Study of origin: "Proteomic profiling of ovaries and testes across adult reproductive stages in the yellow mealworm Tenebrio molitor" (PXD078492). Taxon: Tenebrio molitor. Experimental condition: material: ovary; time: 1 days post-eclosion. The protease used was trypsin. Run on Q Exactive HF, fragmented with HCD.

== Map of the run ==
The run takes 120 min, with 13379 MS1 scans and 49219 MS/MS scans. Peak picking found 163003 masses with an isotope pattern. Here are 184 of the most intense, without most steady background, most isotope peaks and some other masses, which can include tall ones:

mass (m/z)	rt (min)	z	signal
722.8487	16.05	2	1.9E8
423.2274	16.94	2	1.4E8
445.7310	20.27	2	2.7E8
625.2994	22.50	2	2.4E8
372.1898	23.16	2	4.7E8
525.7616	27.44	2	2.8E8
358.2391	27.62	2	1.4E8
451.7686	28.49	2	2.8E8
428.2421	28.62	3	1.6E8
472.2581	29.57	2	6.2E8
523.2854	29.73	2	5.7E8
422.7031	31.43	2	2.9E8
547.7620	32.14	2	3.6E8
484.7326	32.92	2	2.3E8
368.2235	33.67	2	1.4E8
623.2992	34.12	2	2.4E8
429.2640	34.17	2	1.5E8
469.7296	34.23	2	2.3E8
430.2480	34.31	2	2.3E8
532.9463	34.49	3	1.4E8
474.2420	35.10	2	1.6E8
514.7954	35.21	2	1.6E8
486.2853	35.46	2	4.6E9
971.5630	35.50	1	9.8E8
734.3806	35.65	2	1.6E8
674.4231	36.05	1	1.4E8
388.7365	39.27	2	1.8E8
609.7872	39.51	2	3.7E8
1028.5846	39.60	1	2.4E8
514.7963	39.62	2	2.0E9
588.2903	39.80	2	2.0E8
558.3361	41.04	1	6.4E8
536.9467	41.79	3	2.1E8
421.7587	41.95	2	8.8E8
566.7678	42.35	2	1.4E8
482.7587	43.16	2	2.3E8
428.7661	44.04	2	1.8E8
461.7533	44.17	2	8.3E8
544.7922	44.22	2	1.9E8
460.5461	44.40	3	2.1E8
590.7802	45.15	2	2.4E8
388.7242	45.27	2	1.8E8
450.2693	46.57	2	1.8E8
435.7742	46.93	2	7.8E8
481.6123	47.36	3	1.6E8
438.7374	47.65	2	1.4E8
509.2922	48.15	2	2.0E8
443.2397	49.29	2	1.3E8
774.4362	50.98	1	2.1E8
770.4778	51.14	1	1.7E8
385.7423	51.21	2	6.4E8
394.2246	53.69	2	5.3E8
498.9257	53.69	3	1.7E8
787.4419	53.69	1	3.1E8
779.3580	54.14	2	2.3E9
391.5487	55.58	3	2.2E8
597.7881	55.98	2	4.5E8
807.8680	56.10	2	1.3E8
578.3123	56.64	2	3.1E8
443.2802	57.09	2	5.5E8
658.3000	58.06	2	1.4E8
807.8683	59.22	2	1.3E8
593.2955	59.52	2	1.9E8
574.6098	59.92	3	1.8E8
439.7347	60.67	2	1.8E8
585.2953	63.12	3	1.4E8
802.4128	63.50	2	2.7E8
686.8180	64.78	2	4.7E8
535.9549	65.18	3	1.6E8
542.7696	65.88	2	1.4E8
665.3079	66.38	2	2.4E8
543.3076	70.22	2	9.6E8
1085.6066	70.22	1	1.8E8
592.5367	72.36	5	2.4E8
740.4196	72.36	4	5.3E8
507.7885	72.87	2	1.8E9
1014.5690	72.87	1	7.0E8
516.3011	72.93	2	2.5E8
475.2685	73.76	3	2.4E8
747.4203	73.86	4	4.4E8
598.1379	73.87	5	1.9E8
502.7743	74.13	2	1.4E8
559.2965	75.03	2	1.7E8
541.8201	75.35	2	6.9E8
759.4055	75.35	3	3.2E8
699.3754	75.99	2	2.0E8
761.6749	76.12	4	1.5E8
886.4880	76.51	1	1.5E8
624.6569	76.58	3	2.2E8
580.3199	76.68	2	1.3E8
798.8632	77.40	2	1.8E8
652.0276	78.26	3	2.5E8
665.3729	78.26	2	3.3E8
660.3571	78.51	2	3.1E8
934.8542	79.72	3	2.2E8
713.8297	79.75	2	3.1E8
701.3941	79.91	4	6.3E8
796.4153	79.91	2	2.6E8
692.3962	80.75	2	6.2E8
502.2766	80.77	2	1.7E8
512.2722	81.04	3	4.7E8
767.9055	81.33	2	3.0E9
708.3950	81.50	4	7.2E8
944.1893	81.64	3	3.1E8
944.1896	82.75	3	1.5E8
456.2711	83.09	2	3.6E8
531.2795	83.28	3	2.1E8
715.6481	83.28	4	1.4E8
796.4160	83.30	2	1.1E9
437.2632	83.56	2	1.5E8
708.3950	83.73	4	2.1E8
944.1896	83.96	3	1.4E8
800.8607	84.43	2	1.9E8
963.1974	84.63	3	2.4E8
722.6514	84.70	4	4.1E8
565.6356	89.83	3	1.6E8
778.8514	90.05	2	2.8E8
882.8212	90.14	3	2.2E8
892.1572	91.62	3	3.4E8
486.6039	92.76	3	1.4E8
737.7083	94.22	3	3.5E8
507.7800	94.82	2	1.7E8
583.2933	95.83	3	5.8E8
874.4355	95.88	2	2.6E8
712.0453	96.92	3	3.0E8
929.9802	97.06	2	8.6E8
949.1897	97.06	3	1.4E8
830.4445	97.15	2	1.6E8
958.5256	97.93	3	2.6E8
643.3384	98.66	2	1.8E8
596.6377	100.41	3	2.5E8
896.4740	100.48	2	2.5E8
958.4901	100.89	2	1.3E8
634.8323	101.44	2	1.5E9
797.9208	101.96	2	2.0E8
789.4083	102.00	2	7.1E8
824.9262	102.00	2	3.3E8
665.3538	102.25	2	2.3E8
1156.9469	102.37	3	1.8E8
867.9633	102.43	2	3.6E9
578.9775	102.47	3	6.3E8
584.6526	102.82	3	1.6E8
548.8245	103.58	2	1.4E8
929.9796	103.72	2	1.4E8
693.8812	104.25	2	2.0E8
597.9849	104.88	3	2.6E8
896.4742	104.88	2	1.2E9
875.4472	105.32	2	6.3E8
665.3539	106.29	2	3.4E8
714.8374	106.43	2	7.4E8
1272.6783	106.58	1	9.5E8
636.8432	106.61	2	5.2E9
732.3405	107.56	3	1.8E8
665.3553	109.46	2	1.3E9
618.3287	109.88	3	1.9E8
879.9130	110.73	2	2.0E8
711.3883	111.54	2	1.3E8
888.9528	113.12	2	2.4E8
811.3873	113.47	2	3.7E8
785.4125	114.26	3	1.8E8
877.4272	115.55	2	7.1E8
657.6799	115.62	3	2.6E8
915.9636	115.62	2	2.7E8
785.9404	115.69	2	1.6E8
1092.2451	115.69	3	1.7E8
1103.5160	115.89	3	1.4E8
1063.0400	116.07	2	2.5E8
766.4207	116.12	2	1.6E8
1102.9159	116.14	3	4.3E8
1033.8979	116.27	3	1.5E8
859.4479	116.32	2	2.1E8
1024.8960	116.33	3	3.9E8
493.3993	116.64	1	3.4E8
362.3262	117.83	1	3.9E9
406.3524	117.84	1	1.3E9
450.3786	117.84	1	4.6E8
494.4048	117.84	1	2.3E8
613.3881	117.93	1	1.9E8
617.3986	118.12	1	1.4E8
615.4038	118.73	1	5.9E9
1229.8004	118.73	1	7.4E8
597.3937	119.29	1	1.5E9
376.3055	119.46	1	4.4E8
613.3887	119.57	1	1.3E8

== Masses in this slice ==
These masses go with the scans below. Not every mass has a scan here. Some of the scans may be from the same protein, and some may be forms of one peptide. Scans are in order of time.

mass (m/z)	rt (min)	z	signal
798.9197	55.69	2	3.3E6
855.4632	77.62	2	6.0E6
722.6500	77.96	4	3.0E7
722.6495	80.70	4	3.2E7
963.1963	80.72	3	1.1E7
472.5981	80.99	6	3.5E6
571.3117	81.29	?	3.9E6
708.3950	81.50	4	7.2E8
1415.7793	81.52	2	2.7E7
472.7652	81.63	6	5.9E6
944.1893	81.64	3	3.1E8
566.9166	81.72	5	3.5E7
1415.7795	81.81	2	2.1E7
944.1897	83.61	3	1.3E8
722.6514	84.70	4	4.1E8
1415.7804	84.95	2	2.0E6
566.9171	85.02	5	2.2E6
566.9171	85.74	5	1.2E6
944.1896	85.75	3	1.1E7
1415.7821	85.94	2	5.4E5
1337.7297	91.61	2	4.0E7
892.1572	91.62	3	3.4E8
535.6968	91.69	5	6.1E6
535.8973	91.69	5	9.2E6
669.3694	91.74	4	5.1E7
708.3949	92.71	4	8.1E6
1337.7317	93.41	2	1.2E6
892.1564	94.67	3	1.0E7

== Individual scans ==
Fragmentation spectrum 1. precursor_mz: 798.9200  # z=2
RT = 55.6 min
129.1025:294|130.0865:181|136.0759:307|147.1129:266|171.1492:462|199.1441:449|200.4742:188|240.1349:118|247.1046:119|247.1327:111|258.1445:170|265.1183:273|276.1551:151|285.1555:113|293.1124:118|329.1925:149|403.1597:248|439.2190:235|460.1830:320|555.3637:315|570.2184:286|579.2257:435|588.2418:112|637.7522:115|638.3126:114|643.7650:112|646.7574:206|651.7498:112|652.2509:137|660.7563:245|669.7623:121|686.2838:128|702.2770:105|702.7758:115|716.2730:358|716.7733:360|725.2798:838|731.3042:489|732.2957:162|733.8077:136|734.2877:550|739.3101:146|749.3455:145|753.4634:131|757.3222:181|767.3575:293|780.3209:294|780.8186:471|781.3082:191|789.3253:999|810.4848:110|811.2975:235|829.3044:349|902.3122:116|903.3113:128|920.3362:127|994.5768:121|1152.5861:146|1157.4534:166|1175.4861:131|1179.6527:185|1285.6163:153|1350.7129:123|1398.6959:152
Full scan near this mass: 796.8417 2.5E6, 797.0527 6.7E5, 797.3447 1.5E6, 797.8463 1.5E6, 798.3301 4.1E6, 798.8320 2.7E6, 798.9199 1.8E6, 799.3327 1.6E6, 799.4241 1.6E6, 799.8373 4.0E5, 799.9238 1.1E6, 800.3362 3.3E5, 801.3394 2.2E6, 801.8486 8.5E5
Assigned peaks:
247.1327  y2 +LD
1285.6163  y13
1398.6959  y14 +I
199.1441  b2 +VV
555.3637  b5 +ISR
753.4634  b7 +PT
810.4848  b8 +G
994.5768  b10 +PS
1179.6527  b12 +GQ
1350.7129  b14 +GN
171.1492  a2
ID: VVISRPTGPSGQGNLD (99%)
Source protein: 56 kDa early-staged encapsulation-inducing protein (enp-2, Q9Y1W6)

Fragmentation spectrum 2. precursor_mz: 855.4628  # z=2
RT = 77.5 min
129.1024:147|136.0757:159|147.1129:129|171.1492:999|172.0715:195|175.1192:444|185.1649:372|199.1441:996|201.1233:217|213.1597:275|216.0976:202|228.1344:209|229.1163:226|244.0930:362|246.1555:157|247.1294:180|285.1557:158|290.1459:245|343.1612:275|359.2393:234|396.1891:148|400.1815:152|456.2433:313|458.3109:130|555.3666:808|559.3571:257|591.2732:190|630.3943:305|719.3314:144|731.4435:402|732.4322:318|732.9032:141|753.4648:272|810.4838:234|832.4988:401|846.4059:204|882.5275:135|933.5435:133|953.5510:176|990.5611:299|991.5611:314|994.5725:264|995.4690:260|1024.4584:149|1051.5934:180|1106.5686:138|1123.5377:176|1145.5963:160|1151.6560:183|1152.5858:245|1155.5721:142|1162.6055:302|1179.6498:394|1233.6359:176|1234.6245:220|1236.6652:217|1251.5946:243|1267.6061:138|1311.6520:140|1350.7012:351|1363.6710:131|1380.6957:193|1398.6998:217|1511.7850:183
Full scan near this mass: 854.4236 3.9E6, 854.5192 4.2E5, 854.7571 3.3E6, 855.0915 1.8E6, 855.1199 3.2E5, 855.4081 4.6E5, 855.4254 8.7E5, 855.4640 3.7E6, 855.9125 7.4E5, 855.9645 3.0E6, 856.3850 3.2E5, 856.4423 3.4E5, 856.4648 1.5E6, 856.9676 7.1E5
Relative to scan 1, this peptide measures about 113.09 Da heavier. Recurring here: that scan's b2, b5, b7, b8, b10, b12 and b14. Moved by the same mass: that scan's y13 to 1398.6998 (y14 here), y14 to 1511.7850 (y15 here).
Assigned peaks:
247.1294  y2 +DI
1155.5721  y12
1311.6520  y13 +R
1398.6998  y14 +S
1511.7850  y15 +I
199.1441  b2 +VV
555.3666  b5 +ISR
753.4648  b7 +PT
810.4838  b8 +G
994.5725  b10 +PS
1051.5934  b11 +G
1179.6498  b12 +Q
1236.6652  b13 +G
1350.7012  b14 +N
229.1163  y2-H2O
456.2433  y4-H2O
1380.6957  y14-H2O
171.1492  a2
1151.6560  a12
172.0715  int GN
185.1649  int VI-CO
201.1233  int IS
213.1597  int VI
228.1344  int NL
285.1557  int GNL
343.1612  int NLD
400.1815  int GNLD
ID: VVISRPTGPSGQGNLDI (99%)
Source protein: 56 kDa early-staged encapsulation-inducing protein (enp-2, Q9Y1W6)

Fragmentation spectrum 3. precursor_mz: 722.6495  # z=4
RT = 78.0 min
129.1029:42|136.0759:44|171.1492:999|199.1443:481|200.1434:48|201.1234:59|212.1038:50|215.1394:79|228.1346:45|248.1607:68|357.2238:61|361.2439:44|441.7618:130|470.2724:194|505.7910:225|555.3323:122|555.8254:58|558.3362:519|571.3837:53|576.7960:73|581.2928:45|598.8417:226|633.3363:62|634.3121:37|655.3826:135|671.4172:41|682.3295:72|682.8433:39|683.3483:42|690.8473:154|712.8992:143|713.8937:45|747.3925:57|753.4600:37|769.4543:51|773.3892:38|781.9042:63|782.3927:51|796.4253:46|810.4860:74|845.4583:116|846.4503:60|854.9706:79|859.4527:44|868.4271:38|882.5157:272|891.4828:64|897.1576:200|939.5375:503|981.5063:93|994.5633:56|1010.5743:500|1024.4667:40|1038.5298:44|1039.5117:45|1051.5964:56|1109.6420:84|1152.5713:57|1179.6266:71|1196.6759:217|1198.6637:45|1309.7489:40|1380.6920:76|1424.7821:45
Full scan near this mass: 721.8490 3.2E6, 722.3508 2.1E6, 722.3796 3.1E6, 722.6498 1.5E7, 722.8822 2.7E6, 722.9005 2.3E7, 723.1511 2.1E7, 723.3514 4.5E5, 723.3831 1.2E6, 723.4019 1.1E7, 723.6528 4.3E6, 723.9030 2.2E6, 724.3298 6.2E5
Compared with scan 2, the neutral mass is about 1177.66 Da heavier. Recurring here: scan 2's b2, b7, b8, b10 and b11. Moved by the same mass: that scan's y2 to 1424.7821 (y13 here).
Assigned peaks:
558.3362  y4
671.4172  y5 +I
882.5157  y7 +PN
441.7618  y7^2
939.5375  y8 +G
470.2724  y8^2
1010.5743  y9 +A
505.7910  y9^2
1109.6420  y10 +V
555.3323  y10^2
1196.6759  y11 +S
598.8417  y11^2
1309.7489  y12 +I
655.3826  y12^2
1424.7821  y13 +D
712.8992  y13^2
854.9706  y16^2 +GNL
859.4527  y25^3
897.1576  y26^3 +I
199.1443  b2 +VV
753.4600  b7
810.4860  b8 +G
994.5633  b10 +PS
1051.5964  b11 +G
846.4503  b17^2
171.1492  a2
201.1234  int IS
212.1038  int PN
228.1346  int NL
357.2238  int ISR
ID: VVISRPTGPSGQGNLDISVAGPNIPTK(cam)R (70%); else something unlisted (30%)
Source protein: 56 kDa early-staged encapsulation-inducing protein (enp-2, Q9Y1W6), if the peptide is right

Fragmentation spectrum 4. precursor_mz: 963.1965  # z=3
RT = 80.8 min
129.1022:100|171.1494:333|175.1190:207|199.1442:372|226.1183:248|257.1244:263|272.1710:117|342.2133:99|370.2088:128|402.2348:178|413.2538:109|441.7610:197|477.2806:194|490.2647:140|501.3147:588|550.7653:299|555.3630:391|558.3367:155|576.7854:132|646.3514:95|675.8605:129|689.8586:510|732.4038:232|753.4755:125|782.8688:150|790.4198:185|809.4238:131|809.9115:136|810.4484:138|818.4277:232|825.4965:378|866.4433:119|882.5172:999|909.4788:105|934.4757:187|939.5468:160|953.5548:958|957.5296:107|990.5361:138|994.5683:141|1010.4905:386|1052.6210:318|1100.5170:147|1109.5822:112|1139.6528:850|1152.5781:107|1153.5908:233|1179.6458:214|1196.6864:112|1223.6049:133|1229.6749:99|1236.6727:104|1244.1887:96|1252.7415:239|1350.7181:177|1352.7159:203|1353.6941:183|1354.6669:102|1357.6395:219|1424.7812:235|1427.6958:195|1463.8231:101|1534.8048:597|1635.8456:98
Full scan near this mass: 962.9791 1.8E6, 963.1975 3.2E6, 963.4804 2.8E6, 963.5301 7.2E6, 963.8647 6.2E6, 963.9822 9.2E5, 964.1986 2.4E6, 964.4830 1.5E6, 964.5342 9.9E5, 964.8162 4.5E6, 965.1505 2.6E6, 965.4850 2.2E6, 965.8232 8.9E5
Relative to scan 2, this peptide measures about 1177.66 Da heavier. Recurring here: that scan's b2, b5, b10, b12, b13 and b14. Moved by the same mass: scan 2's y2 to 1424.7812 (y13 here).
Assigned peaks:
175.1190  y1 +R
501.3147  y4 +PTK
825.4965  y7 +PNI
413.2538  y7^2
882.5172  y8 +G
441.7610  y8^2
953.5548  y9 +A
477.2806  y9^2
1052.6210  y10 +V
1139.6528  y11 +S
1252.7415  y12 +I
1424.7812  y13 +D(cam)
199.1442  b2 +VV
555.3630  b5 +ISR
994.5683  b10
1179.6458  b12 +GQ
1236.6727  b13 +G
1350.7181  b14 +N
675.8605  b14^2
732.4038  b15^2 +L
1635.8456  b16 +D(cam)
818.4277  b16^2
1109.5822  y22-H2O^2
809.4238  b16-H2O^2
809.9115  b16-NH3^2
909.4788  b18-H2O^2
171.1494  a2
957.5296  parent-NH3^3
226.1183  int AGP
ID: VVISRPTGPSGQGNLD(cam)ISVAGPNIPTKR (90%)
Source protein: 56 kDa early-staged encapsulation-inducing protein (enp-2, Q9Y1W6)

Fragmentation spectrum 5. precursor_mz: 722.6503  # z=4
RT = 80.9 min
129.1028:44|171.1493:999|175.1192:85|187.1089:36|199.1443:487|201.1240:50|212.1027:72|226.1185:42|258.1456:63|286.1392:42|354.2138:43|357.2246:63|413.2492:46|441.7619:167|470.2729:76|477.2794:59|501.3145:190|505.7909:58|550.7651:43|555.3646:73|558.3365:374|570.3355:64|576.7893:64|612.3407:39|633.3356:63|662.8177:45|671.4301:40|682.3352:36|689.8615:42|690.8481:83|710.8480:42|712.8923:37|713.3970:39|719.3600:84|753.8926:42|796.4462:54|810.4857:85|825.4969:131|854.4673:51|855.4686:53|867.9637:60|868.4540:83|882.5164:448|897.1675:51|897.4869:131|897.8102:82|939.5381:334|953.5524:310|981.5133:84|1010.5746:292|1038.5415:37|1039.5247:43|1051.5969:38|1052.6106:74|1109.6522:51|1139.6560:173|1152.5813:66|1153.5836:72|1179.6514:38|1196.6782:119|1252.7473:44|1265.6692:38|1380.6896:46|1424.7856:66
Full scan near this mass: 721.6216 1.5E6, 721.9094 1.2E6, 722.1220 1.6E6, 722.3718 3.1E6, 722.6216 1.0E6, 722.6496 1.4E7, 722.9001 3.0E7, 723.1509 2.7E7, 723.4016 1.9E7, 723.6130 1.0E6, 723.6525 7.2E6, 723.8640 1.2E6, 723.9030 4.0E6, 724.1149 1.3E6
Assigned peaks: no assignments
ID: unassigned

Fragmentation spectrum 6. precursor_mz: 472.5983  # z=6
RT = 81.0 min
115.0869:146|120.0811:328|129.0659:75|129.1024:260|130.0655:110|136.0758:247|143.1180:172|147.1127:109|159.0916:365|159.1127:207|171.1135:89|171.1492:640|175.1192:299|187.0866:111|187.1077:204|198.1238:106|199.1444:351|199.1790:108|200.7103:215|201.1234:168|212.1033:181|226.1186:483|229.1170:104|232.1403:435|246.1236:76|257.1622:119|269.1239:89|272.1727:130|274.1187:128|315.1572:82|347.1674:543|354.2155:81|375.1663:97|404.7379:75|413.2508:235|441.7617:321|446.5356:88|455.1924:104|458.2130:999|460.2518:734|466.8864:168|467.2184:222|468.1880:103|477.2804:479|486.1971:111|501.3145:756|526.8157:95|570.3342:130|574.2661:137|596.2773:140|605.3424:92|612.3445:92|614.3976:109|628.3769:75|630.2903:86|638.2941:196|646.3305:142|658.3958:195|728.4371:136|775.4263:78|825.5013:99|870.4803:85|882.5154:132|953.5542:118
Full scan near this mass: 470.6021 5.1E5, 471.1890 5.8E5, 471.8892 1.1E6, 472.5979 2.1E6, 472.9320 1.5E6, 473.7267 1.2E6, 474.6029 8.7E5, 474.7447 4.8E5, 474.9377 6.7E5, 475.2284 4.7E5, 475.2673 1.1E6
Relative to scan 4, this peptide measures about 57.02 Da lighter. The peaks in common include that scan's y1, y4, y7, y7^2, y8, y8^2, y9 and y9^2.
Assigned peaks:
175.1192  y1 +R
501.3145  y4 +PTK
614.3976  y5 +I
728.4371  y6 +N
825.5013  y7 +P
413.2508  y7^2
882.5154  y8 +G
441.7617  y8^2
953.5542  y9 +A
477.2804  y9^2
526.8157  y10^2 +V
570.3342  y11^2 +S
199.1444  b2 +VV
404.7379  y7-NH3^2
171.1492  a2
226.1186  int AGP
269.1239  int GPN
ID: VVISRPTGPSGQGNLDISVAGPNIPTKR (90%)
Source protein: 56 kDa early-staged encapsulation-inducing protein (enp-2, Q9Y1W6)

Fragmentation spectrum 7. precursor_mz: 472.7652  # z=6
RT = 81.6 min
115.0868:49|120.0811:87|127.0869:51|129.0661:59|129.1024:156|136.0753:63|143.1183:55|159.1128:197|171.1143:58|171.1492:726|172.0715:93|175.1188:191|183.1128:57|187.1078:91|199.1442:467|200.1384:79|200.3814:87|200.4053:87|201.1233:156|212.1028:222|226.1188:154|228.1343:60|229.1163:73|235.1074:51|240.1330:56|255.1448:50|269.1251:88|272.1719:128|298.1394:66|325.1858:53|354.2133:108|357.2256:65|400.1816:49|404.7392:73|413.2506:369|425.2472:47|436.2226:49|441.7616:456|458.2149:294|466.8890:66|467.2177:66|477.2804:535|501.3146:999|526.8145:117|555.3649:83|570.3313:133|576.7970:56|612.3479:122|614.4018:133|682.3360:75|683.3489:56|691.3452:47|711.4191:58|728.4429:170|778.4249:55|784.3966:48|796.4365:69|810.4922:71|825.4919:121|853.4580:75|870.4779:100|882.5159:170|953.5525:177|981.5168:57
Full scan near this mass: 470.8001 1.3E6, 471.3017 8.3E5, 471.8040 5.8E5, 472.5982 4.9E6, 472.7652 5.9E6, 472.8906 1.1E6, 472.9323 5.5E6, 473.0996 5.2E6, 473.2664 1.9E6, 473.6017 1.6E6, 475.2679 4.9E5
Assigned peaks:
175.1188  y1 +R
501.3146  y4 +PTK
614.4018  y5 +I
728.4429  y6 +N
825.4919  y7 +P
413.2506  y7^2
882.5159  y8 +G
441.7616  y8^2
953.5525  y9 +A
477.2804  y9^2
526.8145  y10^2 +V
570.3313  y11^2 +S
199.1442  b2 +VV
555.3649  b5 +ISR
711.4191  y6-NH3
404.7392  y7-NH3^2
171.1492  a2
129.0661  int AG
143.1183  int VA-CO
159.1128  int SV-CO
171.1143  int VA
172.0715  int GN
183.1128  int IS-H2O
187.1078  int SV
200.1384  int NL-CO
201.1233  int IS
212.1028  int PN
226.1188  int AGP
228.1343  int NL
229.1163  int LD
269.1251  int GPN
325.1858  int PNI
357.2256  int ISR
400.1816  int GNLD
ID: VVISRPTGPSGQGNLDISVAGPNIPTKR with an M+1 precursor (90%)
Source protein: 56 kDa early-staged encapsulation-inducing protein (enp-2, Q9Y1W6)

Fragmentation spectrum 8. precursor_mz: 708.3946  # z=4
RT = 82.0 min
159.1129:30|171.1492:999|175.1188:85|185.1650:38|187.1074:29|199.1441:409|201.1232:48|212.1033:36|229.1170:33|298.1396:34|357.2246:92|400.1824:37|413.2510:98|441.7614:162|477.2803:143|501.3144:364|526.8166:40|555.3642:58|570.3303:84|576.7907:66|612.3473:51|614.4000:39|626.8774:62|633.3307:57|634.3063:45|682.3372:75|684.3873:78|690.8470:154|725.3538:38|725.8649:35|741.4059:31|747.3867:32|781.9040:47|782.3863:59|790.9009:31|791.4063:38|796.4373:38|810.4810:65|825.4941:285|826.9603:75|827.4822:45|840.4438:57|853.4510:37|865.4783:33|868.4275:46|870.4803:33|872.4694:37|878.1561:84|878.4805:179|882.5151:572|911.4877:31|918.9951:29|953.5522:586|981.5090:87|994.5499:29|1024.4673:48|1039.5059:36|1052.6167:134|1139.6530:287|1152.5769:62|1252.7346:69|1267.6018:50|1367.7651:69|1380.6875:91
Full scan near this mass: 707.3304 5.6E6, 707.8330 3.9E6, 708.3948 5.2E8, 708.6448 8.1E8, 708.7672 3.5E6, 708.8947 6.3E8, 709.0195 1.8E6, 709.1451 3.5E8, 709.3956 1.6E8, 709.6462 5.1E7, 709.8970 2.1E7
The same neutral mass as scan 6, in a different charge state. Shared peaks include that scan's y7, y7^2, y8, y8^2, y9, y9^2, y10^2 and y11^2.
Assigned peaks:
175.1188  y1 +R
501.3144  y4 +PTK
614.4000  y5 +I
825.4941  y7 +PN
413.2510  y7^2
882.5151  y8 +G
441.7614  y8^2
953.5522  y9 +A
477.2803  y9^2
1052.6167  y10 +V
526.8166  y10^2
1139.6530  y11 +S
570.3303  y11^2
1252.7346  y12 +I
626.8774  y12^2
1367.7651  y13 +D
684.3873  y13^2
918.9951  y18^2
840.4438  y25^3
199.1441  b2 +VV
555.3642  b5 +ISR
810.4810  b8 +PTG
171.1492  a2
159.1129  int SV-CO
187.1074  int SV
201.1232  int IS
212.1033  int PN
229.1170  int LD
357.2246  int ISR
400.1824  int GNLD
ID: VVISRPTGPSGQGNLDISVAGPNIPTKR (99%)
Source protein: 56 kDa early-staged encapsulation-inducing protein (enp-2, Q9Y1W6)

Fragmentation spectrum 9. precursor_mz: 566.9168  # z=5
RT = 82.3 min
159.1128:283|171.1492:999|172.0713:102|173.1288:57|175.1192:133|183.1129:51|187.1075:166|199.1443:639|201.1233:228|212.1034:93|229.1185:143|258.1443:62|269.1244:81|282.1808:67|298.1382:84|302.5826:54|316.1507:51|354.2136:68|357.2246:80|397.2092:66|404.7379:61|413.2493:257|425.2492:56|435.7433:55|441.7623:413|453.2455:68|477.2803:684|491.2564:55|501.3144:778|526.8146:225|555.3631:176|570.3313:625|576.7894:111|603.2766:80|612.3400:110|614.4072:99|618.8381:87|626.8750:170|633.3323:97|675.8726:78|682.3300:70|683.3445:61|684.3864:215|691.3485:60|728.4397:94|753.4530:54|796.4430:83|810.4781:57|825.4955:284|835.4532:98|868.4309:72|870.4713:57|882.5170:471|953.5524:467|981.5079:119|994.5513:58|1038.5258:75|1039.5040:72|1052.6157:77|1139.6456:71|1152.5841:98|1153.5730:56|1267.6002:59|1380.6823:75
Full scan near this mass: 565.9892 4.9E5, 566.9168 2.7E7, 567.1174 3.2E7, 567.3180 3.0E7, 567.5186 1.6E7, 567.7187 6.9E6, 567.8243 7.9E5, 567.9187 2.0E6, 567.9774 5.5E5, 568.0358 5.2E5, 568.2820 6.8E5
Same neutral mass as scan 6, at another charge. Recurring here: that scan's y7, y7^2, y8, y8^2, y9, y9^2, y10^2 and y11^2.
Assigned peaks:
175.1192  y1 +R
501.3144  y4 +PTK
728.4397  y6 +NI
825.4955  y7 +P
413.2493  y7^2
882.5170  y8 +G
441.7623  y8^2
953.5524  y9 +A
477.2803  y9^2
1052.6157  y10 +V
526.8146  y10^2
1139.6456  y11 +S
570.3313  y11^2
626.8750  y12^2 +I
684.3864  y13^2 +D
199.1443  b2 +VV
555.3631  b5 +ISR
810.4781  b8 +PTG
618.8381  b13^2
404.7379  y7-NH3^2
171.1492  a2
159.1128  int SV-CO
172.0713  int GN
173.1288  int IS-CO
183.1129  int IS-H2O
187.1075  int SV
201.1233  int IS
212.1034  int PN
229.1185  int LD
258.1443  int SVA
269.1244  int GPN
298.1382  int DIS-H2O
316.1507  int DIS
357.2246  int ISR
ID: VVISRPTGPSGQGNLDISVAGPNIPTKR (99%)
Source protein: 56 kDa early-staged encapsulation-inducing protein (enp-2, Q9Y1W6)

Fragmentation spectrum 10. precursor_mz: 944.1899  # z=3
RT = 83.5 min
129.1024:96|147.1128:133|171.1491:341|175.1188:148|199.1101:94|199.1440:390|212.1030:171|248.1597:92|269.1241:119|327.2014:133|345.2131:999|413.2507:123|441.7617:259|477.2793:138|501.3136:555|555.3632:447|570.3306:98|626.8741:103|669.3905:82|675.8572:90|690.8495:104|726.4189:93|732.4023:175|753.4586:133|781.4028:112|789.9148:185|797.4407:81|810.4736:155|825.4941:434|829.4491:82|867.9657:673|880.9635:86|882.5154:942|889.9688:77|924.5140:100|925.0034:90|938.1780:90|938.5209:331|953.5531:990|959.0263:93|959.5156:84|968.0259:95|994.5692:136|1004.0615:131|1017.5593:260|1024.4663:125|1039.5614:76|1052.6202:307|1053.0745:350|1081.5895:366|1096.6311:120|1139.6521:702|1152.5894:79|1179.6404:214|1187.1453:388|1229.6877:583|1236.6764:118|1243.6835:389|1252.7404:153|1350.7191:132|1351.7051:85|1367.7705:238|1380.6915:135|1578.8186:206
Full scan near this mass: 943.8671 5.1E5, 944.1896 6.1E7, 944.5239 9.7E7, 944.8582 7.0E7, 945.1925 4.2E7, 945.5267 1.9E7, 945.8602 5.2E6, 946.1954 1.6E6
Same neutral mass as scan 9, at another charge. Shared peaks include that scan's y8, y8^2, y9, y9^2, y10, y11, y11^2 and y12^2.
Assigned peaks:
175.1188  y1 +R
501.3136  y4 +PTK
825.4941  y7 +PNI
413.2507  y7^2
882.5154  y8 +G
441.7617  y8^2
953.5531  y9 +A
477.2793  y9^2
1052.6202  y10 +V
1139.6521  y11 +S
570.3306  y11^2
1252.7404  y12 +I
626.8741  y12^2
1367.7705  y13 +D
1039.5614  y21^2
199.1440  b2 +VV
555.3632  b5 +ISR
753.4586  b7 +PT
994.5692  b10 +GPS
1179.6404  b12 +GQ
1236.6764  b13 +G
1350.7191  b14 +N
675.8572  b14^2
732.4023  b15^2 +L
1578.8186  b16 +D
789.9148  b16^2
889.9688  b18^2 +IS
781.4028  b16-NH3^2
880.9635  b18-H2O^2
171.1491  a2
938.1780  parent-H2O^3
938.5209  parent-NH3^3
212.1030  int PN
269.1241  int GPN
327.2014  int PTK
ID: VVISRPTGPSGQGNLDISVAGPNIPTKR (99%)
Source protein: 56 kDa early-staged encapsulation-inducing protein (enp-2, Q9Y1W6)

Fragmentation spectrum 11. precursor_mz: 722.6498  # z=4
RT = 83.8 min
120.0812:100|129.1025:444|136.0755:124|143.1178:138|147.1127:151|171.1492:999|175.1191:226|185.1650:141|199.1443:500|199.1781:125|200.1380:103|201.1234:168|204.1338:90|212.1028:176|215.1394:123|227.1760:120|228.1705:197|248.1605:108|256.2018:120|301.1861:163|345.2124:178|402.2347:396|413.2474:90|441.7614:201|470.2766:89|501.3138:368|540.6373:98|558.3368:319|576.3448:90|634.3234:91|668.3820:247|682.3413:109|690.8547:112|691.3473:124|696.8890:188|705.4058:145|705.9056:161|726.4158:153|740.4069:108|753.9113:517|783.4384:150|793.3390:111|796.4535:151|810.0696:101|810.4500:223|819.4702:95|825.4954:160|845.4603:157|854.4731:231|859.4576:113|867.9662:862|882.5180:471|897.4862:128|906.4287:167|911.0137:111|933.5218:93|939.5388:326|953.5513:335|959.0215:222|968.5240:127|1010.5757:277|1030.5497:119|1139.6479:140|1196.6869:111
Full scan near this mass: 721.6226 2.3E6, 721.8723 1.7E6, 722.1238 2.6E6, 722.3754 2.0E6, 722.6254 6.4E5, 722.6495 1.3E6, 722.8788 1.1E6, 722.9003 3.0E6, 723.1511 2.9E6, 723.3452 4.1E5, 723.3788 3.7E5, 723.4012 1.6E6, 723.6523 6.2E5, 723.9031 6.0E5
Assigned peaks:
175.1191  y1 +R
501.3138  y4 +PTK
825.4954  y7 +PNI
413.2474  y7^2
882.5180  y8 +G
441.7614  y8^2
953.5513  y9 +A
1139.6479  y11 +SV
859.4576  y25^3
199.1443  b2 +VV
1030.5497  y20-H2O^2
959.0215  b19-H2O^2
171.1492  a2
ID: VVISRPTGPSGQGNLD(cam)ISVAGPNIPTKR (25%); else something unlisted (75%)
Source protein: 56 kDa early-staged encapsulation-inducing protein (enp-2, Q9Y1W6), if the peptide is right

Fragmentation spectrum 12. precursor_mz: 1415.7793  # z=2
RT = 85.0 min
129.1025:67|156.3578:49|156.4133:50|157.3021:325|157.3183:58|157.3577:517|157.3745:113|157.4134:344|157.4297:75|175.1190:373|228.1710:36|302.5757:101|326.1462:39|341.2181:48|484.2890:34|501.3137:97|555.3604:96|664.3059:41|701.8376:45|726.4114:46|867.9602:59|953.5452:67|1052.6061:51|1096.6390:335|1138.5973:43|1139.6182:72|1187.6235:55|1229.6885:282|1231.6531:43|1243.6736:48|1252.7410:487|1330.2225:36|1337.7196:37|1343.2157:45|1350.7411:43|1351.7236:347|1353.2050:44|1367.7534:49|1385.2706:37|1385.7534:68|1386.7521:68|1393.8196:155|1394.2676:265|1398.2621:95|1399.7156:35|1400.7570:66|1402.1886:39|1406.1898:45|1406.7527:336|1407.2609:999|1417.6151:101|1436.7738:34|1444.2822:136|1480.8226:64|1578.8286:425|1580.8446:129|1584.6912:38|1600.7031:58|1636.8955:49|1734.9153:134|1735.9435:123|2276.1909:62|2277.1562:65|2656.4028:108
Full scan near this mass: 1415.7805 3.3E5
Same neutral mass as scan 6, at another charge, but 4 min later. Recurring here: that scan's y1, y4 and y9.
Assigned peaks:
175.1190  y1 +R
501.3137  y4 +PTK
953.5452  y9
1052.6061  y10 +V
1252.7410  y12 +IS
1367.7534  y13 +D
1480.8226  y14 +L
2276.1909  y23
1138.5973  y23^2
555.3604  b5
1578.8286  b16
2656.4028  b27
484.2890  y4-NH3
1350.7411  y13-NH3
1406.7527  parent-H2O^2
1407.2609  parent-NH3^2
ID: VVISRPTGPSGQGNLDISVAGPNIPTKR (90%)
Source protein: 56 kDa early-staged encapsulation-inducing protein (enp-2, Q9Y1W6)

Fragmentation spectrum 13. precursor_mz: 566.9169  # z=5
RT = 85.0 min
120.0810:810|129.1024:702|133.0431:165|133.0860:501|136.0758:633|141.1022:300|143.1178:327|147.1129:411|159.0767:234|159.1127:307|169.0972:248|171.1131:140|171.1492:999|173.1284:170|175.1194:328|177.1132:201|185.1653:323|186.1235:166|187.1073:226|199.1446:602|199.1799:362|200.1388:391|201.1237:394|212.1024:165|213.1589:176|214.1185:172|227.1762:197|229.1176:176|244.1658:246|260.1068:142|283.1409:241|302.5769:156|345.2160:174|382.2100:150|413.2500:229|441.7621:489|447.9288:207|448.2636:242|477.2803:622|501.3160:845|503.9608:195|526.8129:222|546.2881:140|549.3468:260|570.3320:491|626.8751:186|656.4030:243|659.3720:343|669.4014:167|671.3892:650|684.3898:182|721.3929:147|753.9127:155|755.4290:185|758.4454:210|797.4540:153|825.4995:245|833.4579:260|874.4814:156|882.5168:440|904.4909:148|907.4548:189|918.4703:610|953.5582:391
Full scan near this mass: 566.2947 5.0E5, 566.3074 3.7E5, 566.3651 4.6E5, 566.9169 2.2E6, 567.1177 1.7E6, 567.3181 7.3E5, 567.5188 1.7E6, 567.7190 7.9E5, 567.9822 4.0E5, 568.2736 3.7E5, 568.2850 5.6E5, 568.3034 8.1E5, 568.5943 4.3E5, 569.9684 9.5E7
Same neutral mass as scan 10, in a different charge state, but 2 min later. Shared peaks include that scan's y7, y7^2, y8, y8^2, y9, y9^2, y11^2 and y12^2.
Assigned peaks:
175.1194  y1 +R
501.3160  y4 +PTK
825.4995  y7 +PNI
413.2500  y7^2
882.5168  y8 +G
441.7621  y8^2
953.5582  y9 +A
477.2803  y9^2
526.8129  y10^2 +V
570.3320  y11^2 +S
626.8751  y12^2 +I
684.3898  y13^2 +D
199.1446  b2 +VV
171.1492  a2
382.2100  int GPNI
ID: VVISRPTGPSGQGNLDISVAGPNIPTKR (90%)
Source protein: 56 kDa early-staged encapsulation-inducing protein (enp-2, Q9Y1W6)

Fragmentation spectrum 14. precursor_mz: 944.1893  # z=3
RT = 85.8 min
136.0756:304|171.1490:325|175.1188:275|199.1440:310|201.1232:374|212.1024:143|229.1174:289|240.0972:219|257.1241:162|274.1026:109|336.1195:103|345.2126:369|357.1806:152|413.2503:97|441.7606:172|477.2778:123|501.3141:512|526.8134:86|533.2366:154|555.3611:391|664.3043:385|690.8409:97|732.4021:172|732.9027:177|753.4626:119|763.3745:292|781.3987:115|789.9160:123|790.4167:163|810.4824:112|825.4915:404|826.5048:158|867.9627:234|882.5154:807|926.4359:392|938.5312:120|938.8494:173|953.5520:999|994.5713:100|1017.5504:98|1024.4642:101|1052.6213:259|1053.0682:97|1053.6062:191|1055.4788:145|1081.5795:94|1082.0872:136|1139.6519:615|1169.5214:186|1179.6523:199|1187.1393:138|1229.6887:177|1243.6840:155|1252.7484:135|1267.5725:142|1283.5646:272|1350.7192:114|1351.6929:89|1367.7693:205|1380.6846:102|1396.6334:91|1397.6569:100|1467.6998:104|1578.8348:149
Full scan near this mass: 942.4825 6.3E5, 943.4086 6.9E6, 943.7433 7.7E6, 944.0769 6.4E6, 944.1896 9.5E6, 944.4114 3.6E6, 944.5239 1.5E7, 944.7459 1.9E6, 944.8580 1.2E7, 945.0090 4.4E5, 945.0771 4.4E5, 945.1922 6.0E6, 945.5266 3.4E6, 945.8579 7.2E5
The same neutral mass as scan 6, in a different charge state, but 5 min later. Shared peaks include scan 6's y4, y7, y7^2, y8, y8^2, y9, y9^2 and y10^2.
Assigned peaks:
175.1188  y1 +R
501.3141  y4 +PTK
825.4915  y7 +PNI
413.2503  y7^2
882.5154  y8 +G
441.7606  y8^2
953.5520  y9 +A
477.2778  y9^2
1052.6213  y10 +V
526.8134  y10^2
1139.6519  y11 +S
1367.7693  y13 +DI
199.1440  b2 +VV
555.3611  b5 +ISR
753.4626  b7 +PT
810.4824  b8 +G
994.5713  b10 +PS
1179.6523  b12 +GQ
1350.7192  b14 +GN
732.4021  b15^2 +L
1578.8348  b16 +D
789.9160  b16^2
781.3987  b16-NH3^2
171.1490  a2
201.1232  int IS
212.1024  int PN
229.1174  int LD
732.9027  b15^2+i
790.4167  b16^2+i
ID: VVISRPTGPSGQGNLDISVAGPNIPTKR (99%)
Source protein: 56 kDa early-staged encapsulation-inducing protein (enp-2, Q9Y1W6)

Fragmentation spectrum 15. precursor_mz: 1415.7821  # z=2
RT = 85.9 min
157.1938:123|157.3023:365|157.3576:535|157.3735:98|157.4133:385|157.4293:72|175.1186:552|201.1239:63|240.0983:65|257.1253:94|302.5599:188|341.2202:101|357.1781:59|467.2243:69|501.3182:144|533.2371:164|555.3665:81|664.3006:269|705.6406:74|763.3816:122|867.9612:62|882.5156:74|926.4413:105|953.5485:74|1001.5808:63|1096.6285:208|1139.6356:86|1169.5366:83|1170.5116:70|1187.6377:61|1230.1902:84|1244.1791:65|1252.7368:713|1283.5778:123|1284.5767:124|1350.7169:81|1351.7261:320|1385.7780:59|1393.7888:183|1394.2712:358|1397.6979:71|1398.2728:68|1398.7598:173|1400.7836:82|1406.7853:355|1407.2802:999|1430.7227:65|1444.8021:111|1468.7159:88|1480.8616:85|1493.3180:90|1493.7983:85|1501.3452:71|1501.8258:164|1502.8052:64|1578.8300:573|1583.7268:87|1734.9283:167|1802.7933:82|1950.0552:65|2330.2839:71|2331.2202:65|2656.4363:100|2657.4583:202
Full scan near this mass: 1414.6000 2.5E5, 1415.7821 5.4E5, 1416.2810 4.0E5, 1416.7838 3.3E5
The same neutral mass as scan 8, in a different charge state, but 4 min later. The peaks in common include that scan's b5, y1, y4, y8, y9, y11 and y12.
Assigned peaks:
175.1186  y1 +R
501.3182  y4 +PTK
882.5156  y8
953.5485  y9 +A
1139.6356  y11 +SV
1252.7368  y12 +I
1480.8616  y14 +LD
555.3665  b5
1350.7169  b14
1578.8300  b16 +LD
2330.2839  b24
2656.4363  b27 +PTK
1406.7853  parent-H2O^2
1407.2802  parent-NH3^2
2657.4583  b27+i
ID: VVISRPTGPSGQGNLDISVAGPNIPTKR (90%)
Source protein: 56 kDa early-staged encapsulation-inducing protein (enp-2, Q9Y1W6)

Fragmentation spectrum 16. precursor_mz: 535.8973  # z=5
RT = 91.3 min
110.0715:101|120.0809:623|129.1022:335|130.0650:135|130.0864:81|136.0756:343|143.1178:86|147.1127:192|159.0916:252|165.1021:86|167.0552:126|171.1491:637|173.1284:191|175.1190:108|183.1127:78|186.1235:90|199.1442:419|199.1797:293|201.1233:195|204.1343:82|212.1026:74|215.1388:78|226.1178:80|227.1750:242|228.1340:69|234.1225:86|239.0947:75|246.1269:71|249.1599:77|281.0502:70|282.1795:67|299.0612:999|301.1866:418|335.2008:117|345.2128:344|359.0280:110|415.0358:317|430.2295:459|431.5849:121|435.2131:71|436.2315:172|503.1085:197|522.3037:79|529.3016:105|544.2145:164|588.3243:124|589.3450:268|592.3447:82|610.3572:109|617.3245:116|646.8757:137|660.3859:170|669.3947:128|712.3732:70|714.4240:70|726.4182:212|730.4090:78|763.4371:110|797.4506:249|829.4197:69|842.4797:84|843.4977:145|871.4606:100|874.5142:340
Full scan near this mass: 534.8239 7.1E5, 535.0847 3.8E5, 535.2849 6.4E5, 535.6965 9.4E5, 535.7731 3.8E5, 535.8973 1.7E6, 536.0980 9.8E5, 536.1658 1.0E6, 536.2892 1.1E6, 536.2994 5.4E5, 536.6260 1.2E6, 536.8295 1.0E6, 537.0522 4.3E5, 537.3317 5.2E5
Assigned peaks:
147.1127  y1 +K
345.2128  y3 +PT
669.3947  y6 +PNI
335.2008  y6^2
726.4182  y7 +G
797.4506  y8 +A
199.1442  b2 +VV
129.1022  y1-H2O
130.0864  y1-NH3
171.1491  a2
226.1178  int AGP
228.1340  int VAG
ID: VVISRPTGPSGQGNLDISVAGPNIPTK with an M+1 precursor (60%); else something unlisted (40%)
Source protein: 56 kDa early-staged encapsulation-inducing protein (enp-2, Q9Y1W6), if the peptide is right

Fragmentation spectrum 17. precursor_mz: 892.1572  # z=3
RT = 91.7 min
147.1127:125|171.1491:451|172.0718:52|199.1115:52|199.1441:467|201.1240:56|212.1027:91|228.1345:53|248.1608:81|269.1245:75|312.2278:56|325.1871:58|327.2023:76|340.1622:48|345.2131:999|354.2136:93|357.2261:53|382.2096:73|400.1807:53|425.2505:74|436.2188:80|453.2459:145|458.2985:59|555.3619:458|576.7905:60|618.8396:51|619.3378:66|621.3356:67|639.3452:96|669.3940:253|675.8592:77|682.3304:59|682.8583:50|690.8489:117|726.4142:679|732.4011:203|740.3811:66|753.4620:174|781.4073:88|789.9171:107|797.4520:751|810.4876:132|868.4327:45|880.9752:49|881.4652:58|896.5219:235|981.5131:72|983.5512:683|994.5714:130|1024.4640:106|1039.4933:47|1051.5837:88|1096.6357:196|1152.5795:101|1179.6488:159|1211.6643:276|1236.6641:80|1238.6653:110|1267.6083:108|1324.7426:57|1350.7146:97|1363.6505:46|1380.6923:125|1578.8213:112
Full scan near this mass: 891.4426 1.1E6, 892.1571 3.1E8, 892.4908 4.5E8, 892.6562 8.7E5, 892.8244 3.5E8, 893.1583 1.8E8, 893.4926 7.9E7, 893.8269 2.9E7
Compared with scan 12, this peptide measures about 156.09 Da lighter. Recurring here: that scan's b5 and b16. Shifted by that mass: scan 12's y4 to 345.2131 (y3 here), y9 to 797.4520 (y8 here), y10 to 896.5219 (y9 here), y12 to 1096.6357 (y11 here), y13 to 1211.6643 (y12 here).
Assigned peaks:
147.1127  y1 +K
248.1608  y2 +T
345.2131  y3 +P
458.2985  y4 +I
669.3940  y6 +PN
726.4142  y7 +G
797.4520  y8 +A
896.5219  y9 +V
983.5512  y10 +S
1096.6357  y11 +I
1211.6643  y12 +D
1324.7426  y13 +L
1238.6653  y25^2
199.1441  b2 +VV
312.2278  b3 +I
555.3619  b5 +SR
753.4620  b7 +PT
810.4876  b8 +G
994.5714  b10 +PS
1051.5837  b11 +G
1179.6488  b12 +Q
1236.6641  b13 +G
618.8396  b13^2
1350.7146  b14 +N
675.8592  b14^2
732.4011  b15^2 +L
1578.8213  b16 +D
789.9171  b16^2
327.2023  y3-H2O
781.4073  b16-NH3^2
880.9752  b18-H2O^2
881.4652  b18-NH3^2
171.1491  a2
172.0718  int GN
201.1240  int IS
212.1027  int PN
228.1345  int NL
269.1245  int GPN
325.1871  int PNI
340.1622  int AGPN
357.2261  int ISR
382.2096  int GPNI
400.1807  int GNLD
619.3378  b13^2+i
ID: VVISRPTGPSGQGNLDISVAGPNIPTK (99%)
Source protein: 56 kDa early-staged encapsulation-inducing protein (enp-2, Q9Y1W6)

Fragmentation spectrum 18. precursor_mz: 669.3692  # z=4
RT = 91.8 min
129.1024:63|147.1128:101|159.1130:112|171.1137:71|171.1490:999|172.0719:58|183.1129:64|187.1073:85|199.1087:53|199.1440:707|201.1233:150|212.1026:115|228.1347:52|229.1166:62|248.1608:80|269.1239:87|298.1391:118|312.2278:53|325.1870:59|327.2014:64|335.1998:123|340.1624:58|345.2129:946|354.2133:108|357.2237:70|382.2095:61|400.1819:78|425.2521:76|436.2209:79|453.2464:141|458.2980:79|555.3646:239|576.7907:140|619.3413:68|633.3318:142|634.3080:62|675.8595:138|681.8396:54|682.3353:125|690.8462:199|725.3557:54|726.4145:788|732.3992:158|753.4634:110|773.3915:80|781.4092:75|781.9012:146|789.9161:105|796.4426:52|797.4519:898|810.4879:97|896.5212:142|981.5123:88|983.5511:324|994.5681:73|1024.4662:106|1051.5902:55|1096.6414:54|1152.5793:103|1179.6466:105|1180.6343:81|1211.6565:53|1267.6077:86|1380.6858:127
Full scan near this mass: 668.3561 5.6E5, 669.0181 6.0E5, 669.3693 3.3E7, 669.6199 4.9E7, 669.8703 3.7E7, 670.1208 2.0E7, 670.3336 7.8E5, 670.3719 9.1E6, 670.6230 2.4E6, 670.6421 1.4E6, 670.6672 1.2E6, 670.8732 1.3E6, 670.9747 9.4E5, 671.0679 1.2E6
The same neutral mass as scan 17, in a different charge state and at about the same time. Recurring here: that scan's y3, y4, y7, y8, y9, y10, y11 and y12.
Assigned peaks:
147.1128  y1 +K
248.1608  y2 +T
345.2129  y3 +P
458.2980  y4 +I
335.1998  y6^2 +PN
726.4145  y7 +G
797.4519  y8 +A
896.5212  y9 +V
983.5511  y10 +S
1096.6414  y11 +I
1211.6565  y12 +D
199.1440  b2 +VV
312.2278  b3 +I
555.3646  b5 +SR
753.4634  b7 +PT
810.4879  b8 +G
994.5681  b10 +PS
1051.5902  b11 +G
1179.6466  b12 +Q
675.8595  b14^2 +GN
732.3992  b15^2 +L
789.9161  b16^2 +D
129.1024  y1-H2O
327.2014  y3-H2O
781.4092  b16-NH3^2
171.1490  a2
159.1130  int SV-CO
171.1137  int VA
172.0719  int GN
183.1129  int IS-H2O
187.1073  int SV
199.1087  int PT
201.1233  int IS
212.1026  int PN
228.1347  int NL
229.1166  int LD
269.1239  int GPN
325.1870  int PNI
340.1624  int AGPN
357.2237  int ISR
382.2095  int GPNI
400.1819  int GNLD
ID: VVISRPTGPSGQGNLDISVAGPNIPTK (99%)
Source protein: 56 kDa early-staged encapsulation-inducing protein (enp-2, Q9Y1W6)

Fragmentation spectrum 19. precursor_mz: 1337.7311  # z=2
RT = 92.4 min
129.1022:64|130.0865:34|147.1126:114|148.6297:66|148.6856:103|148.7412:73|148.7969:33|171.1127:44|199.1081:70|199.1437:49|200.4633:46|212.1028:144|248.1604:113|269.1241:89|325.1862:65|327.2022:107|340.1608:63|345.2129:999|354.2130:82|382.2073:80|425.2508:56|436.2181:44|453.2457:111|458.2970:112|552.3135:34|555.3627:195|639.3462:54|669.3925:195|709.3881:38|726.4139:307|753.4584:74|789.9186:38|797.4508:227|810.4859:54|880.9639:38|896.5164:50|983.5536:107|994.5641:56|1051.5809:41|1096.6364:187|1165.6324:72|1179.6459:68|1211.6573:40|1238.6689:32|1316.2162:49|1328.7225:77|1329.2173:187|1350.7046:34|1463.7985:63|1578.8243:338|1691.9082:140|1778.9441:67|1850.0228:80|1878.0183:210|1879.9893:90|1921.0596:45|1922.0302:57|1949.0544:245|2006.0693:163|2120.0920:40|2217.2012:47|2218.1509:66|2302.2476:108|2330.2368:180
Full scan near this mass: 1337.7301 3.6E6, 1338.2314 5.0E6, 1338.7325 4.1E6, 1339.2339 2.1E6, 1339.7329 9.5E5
Same neutral mass as scan 18, at another charge. Recurring here: that scan's y3, y4, y7, y8, y9, y10, y11 and y12.
Assigned peaks:
147.1126  y1 +K
248.1604  y2 +T
345.2129  y3 +P
458.2970  y4 +I
669.3925  y6 +PN
726.4139  y7 +G
797.4508  y8 +A
896.5164  y9 +V
983.5536  y10 +S
1096.6364  y11 +I
1211.6573  y12 +D
1922.0302  y20
2120.0920  y22 +PT
1238.6689  y25^2 +ISR
199.1437  b2 +VV
555.3627  b5 +ISR
753.4584  b7 +PT
810.4859  b8 +G
994.5641  b10 +PS
1051.5809  b11 +G
1179.6459  b12 +Q
1350.7046  b14 +GN
1463.7985  b15 +L
1578.8243  b16 +D
789.9186  b16^2
1691.9082  b17 +I
1778.9441  b18 +S
1878.0183  b19 +V
1949.0544  b20 +A
2006.0693  b21 +G
2330.2368  b24 +PNI
1165.6324  b24^2
129.1022  y1-H2O
130.0865  y1-NH3
327.2022  y3-H2O
709.3881  y7-NH3
880.9639  b18-H2O^2
1850.0228  a19
1921.0596  a20
2302.2476  a24
1328.7225  parent-H2O^2
1329.2173  parent-NH3^2
171.1127  int VA
199.1081  int PT
212.1028  int PN
269.1241  int GPN
325.1862  int PNI
340.1608  int AGPN
382.2073  int GPNI
ID: VVISRPTGPSGQGNLDISVAGPNIPTK (99%)
Source protein: 56 kDa early-staged encapsulation-inducing protein (enp-2, Q9Y1W6)

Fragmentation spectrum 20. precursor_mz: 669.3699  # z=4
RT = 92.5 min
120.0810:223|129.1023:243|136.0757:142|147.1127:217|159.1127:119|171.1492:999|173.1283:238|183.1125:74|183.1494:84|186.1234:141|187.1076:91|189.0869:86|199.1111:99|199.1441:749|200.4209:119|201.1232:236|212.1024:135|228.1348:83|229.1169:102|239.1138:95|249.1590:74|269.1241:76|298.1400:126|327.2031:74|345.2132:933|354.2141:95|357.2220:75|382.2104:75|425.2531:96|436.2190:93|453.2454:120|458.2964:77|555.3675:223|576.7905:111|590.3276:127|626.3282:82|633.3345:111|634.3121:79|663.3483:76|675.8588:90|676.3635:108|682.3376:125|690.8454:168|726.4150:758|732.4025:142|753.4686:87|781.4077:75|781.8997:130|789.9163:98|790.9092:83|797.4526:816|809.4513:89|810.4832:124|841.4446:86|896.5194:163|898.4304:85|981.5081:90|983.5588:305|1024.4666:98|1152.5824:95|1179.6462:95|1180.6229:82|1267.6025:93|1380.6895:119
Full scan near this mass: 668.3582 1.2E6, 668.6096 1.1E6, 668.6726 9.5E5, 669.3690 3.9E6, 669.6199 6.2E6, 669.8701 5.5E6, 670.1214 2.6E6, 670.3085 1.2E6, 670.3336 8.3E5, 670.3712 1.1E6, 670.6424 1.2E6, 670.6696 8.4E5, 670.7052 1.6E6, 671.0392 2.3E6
Same neutral mass as scan 17, in a different charge state. Recurring here: scan 17's b16^2, y1, y3, y4, y7, y8, y9 and y10.
Assigned peaks:
147.1127  y1 +K
345.2132  y3 +PT
458.2964  y4 +I
726.4150  y7 +GPN
797.4526  y8 +A
896.5194  y9 +V
983.5588  y10 +S
199.1441  b2 +VV
753.4686  b7
810.4832  b8 +G
1179.6462  b12
590.3276  b12^2
675.8588  b14^2 +GN
732.4025  b15^2 +L
789.9163  b16^2 +D
129.1023  y1-H2O
327.2031  y3-H2O
781.4077  b16-NH3^2
171.1492  a2
159.1127  int SV-CO
173.1283  int IS-CO
183.1125  int IS-H2O
187.1076  int SV
201.1232  int IS
212.1024  int PN
228.1348  int NL
229.1169  int LD
269.1241  int GPN
357.2220  int ISR
382.2104  int GPNI
676.3635  b14^2+i
ID: VVISRPTGPSGQGNLDISVAGPNIPTK (99%)
Source protein: 56 kDa early-staged encapsulation-inducing protein (enp-2, Q9Y1W6)

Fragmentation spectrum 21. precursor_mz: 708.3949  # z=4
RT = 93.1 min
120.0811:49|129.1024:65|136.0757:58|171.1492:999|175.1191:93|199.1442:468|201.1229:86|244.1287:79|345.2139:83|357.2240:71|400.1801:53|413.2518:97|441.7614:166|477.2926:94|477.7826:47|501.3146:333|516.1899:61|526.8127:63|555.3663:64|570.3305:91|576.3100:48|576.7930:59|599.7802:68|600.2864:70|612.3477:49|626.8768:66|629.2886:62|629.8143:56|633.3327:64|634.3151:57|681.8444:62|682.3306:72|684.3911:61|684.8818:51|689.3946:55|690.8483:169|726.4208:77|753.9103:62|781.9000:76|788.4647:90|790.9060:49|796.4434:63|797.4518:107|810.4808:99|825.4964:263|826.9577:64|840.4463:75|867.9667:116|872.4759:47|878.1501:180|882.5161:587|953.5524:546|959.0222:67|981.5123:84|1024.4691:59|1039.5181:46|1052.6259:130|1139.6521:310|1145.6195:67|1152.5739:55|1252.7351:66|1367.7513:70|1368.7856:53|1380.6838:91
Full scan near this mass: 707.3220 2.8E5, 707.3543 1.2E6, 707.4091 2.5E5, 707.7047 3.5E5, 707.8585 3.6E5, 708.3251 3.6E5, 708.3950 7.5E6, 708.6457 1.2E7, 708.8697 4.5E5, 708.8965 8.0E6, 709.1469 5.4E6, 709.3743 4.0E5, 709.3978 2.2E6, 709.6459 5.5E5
The same neutral mass as scan 15, in a different charge state, but 7 min later. Shared peaks include scan 15's b5, y1, y4, y8, y9, y11 and y12.
Assigned peaks:
175.1191  y1 +R
501.3146  y4 +PTK
825.4964  y7 +PNI
413.2518  y7^2
882.5161  y8 +G
441.7614  y8^2
953.5524  y9 +A
1052.6259  y10 +V
526.8127  y10^2
1139.6521  y11 +S
570.3305  y11^2
1252.7351  y12 +I
626.8768  y12^2
1367.7513  y13 +D
684.3911  y13^2
840.4463  y25^3
878.1501  y26^3 +I
199.1442  b2 +VV
555.3663  b5 +ISR
810.4808  b8 +PTG
171.1492  a2
201.1229  int IS
357.2240  int ISR
400.1801  int GNLD
ID: VVISRPTGPSGQGNLDISVAGPNIPTKR (90%)
Source protein: 56 kDa early-staged encapsulation-inducing protein (enp-2, Q9Y1W6)

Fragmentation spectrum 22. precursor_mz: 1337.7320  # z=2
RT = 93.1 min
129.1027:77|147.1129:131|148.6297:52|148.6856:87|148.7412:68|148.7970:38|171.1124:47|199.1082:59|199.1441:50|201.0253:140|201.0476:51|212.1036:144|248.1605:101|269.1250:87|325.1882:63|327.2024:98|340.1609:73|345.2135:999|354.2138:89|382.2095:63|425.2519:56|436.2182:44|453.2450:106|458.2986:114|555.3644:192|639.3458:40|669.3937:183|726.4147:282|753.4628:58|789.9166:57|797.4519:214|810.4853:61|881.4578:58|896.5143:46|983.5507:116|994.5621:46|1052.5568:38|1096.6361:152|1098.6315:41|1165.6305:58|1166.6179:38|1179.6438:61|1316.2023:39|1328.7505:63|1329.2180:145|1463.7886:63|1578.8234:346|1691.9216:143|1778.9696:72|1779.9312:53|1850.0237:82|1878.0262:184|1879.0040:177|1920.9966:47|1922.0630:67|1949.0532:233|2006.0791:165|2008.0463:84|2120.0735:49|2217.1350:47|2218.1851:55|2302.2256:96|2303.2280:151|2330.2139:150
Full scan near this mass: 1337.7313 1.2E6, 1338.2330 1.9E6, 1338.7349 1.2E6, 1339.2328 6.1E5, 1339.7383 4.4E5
The same neutral mass as scan 17, in a different charge state. Shared peaks include scan 17's y3, y4, y6, y7, y8, y9, y10 and y11.
Assigned peaks:
147.1129  y1 +K
248.1605  y2 +T
345.2135  y3 +P
458.2986  y4 +I
669.3937  y6 +PN
726.4147  y7 +G
797.4519  y8 +A
896.5143  y9 +V
983.5507  y10 +S
1096.6361  y11 +I
2120.0735  y22
199.1441  b2 +VV
555.3644  b5 +ISR
753.4628  b7 +PT
810.4853  b8 +G
994.5621  b10 +PS
1179.6438  b12 +GQ
1463.7886  b15 +GNL
1578.8234  b16 +D
789.9166  b16^2
1691.9216  b17 +I
1878.0262  b19 +SV
1949.0532  b20 +A
2006.0791  b21 +G
2217.1350  b23 +PN
2330.2139  b24 +I
1165.6305  b24^2
129.1027  y1-H2O
327.2024  y3-H2O
881.4578  b18-NH3^2
1850.0237  a19
1329.2180  parent-NH3^2
171.1124  int VA
199.1082  int PT
212.1036  int PN
269.1250  int GPN
325.1882  int PNI
340.1609  int AGPN
382.2095  int GPNI
ID: VVISRPTGPSGQGNLDISVAGPNIPTK (99%)
Source protein: 56 kDa early-staged encapsulation-inducing protein (enp-2, Q9Y1W6)

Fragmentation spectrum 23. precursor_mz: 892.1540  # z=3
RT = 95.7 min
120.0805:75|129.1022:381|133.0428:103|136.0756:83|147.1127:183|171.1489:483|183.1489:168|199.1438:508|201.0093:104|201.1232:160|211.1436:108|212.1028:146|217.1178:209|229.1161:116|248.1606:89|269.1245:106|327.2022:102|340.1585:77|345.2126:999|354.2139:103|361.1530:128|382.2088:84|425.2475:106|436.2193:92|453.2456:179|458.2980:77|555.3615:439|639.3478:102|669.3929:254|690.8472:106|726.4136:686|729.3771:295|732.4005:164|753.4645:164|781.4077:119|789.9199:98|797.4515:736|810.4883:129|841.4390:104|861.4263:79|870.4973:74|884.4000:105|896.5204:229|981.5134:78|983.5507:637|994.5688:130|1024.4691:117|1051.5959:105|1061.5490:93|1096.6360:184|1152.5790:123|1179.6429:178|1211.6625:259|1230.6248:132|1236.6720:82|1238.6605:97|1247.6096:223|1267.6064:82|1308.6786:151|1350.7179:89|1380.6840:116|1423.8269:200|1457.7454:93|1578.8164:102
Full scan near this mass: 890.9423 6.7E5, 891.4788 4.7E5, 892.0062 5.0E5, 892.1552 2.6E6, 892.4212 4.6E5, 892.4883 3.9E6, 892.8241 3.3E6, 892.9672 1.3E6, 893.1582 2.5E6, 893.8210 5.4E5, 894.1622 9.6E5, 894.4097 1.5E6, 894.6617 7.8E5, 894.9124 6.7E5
The same neutral mass as scan 19, at another charge, but 3 min later. Shared peaks include scan 19's y6, y7, y8, y9, y10, y11, y12 and y25^2.
Assigned peaks:
147.1127  y1 +K
248.1606  y2 +T
345.2126  y3 +P
458.2980  y4 +I
669.3929  y6 +PN
726.4136  y7 +G
797.4515  y8 +A
896.5204  y9 +V
983.5507  y10 +S
1096.6360  y11 +I
1211.6625  y12 +D
1238.6605  y25^2
199.1438  b2 +VV
555.3615  b5 +ISR
753.4645  b7 +PT
810.4883  b8 +G
994.5688  b10 +PS
1051.5959  b11 +G
1179.6429  b12 +Q
1236.6720  b13 +G
1350.7179  b14 +N
732.4005  b15^2 +L
1578.8164  b16 +D
789.9199  b16^2
129.1022  y1-H2O
327.2022  y3-H2O
781.4077  b16-NH3^2
171.1489  a2
183.1489  int IP-CO
201.1232  int IS
211.1436  int IP
212.1028  int PN
229.1161  int LD
269.1245  int GPN
340.1585  int AGPN
382.2088  int GPNI
ID: VVISRPTGPSGQGNLDISVAGPNIPTK (99%)
Source protein: 56 kDa early-staged encapsulation-inducing protein (enp-2, Q9Y1W6)

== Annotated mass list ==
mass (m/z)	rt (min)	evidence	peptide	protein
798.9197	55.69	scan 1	VVISRPTGPSGQGNLD	enp-2
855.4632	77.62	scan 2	VVISRPTGPSGQGNLDI	enp-2
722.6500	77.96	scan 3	VVISRPTGPSGQGNLDISVAGPNIPTK(cam)R (uncertain)	enp-2, if the peptide is right
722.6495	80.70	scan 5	unlabelled	-
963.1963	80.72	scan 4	VVISRPTGPSGQGNLD(cam)ISVAGPNIPTKR	enp-2
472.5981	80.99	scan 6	VVISRPTGPSGQGNLDISVAGPNIPTKR	enp-2
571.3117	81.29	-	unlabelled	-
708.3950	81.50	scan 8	VVISRPTGPSGQGNLDISVAGPNIPTKR	enp-2
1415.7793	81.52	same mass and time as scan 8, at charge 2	VVISRPTGPSGQGNLDISVAGPNIPTKR	enp-2
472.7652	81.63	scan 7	VVISRPTGPSGQGNLDISVAGPNIPTKR with an M+1 precursor	enp-2
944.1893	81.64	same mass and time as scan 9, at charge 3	VVISRPTGPSGQGNLDISVAGPNIPTKR	enp-2
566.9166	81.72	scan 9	VVISRPTGPSGQGNLDISVAGPNIPTKR	enp-2
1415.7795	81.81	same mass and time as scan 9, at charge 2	VVISRPTGPSGQGNLDISVAGPNIPTKR	enp-2
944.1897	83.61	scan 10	VVISRPTGPSGQGNLDISVAGPNIPTKR	enp-2
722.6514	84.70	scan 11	VVISRPTGPSGQGNLD(cam)ISVAGPNIPTKR (only a guess)	enp-2, if the peptide is right
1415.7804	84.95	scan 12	VVISRPTGPSGQGNLDISVAGPNIPTKR	enp-2
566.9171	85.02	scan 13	VVISRPTGPSGQGNLDISVAGPNIPTKR	enp-2
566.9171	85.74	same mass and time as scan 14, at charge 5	VVISRPTGPSGQGNLDISVAGPNIPTKR	enp-2
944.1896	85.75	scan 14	VVISRPTGPSGQGNLDISVAGPNIPTKR	enp-2
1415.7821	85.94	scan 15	VVISRPTGPSGQGNLDISVAGPNIPTKR	enp-2
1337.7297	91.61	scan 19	VVISRPTGPSGQGNLDISVAGPNIPTK	enp-2
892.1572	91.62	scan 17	VVISRPTGPSGQGNLDISVAGPNIPTK	enp-2
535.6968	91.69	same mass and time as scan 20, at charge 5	VVISRPTGPSGQGNLDISVAGPNIPTK	enp-2
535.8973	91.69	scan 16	VVISRPTGPSGQGNLDISVAGPNIPTK with an M+1 precursor (uncertain)	enp-2, if the peptide is right
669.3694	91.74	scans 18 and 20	VVISRPTGPSGQGNLDISVAGPNIPTK	enp-2
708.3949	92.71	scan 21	VVISRPTGPSGQGNLDISVAGPNIPTKR	enp-2
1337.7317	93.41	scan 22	VVISRPTGPSGQGNLDISVAGPNIPTK	enp-2
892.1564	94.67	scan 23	VVISRPTGPSGQGNLDISVAGPNIPTK	enp-2

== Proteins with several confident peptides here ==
- Scans 1, 2, 4, 6, 7, 8, 9, 10, 12, 13, 14, 15, 17, 18, 19, 20, 21, 22 and 23: 4 peptides of 56 kDa early-staged encapsulation-inducing protein (enp-2, Q9Y1W6). These scans cover residues 42-69 of its 579 residues. Scans 3, 11 and 16 may belong here too.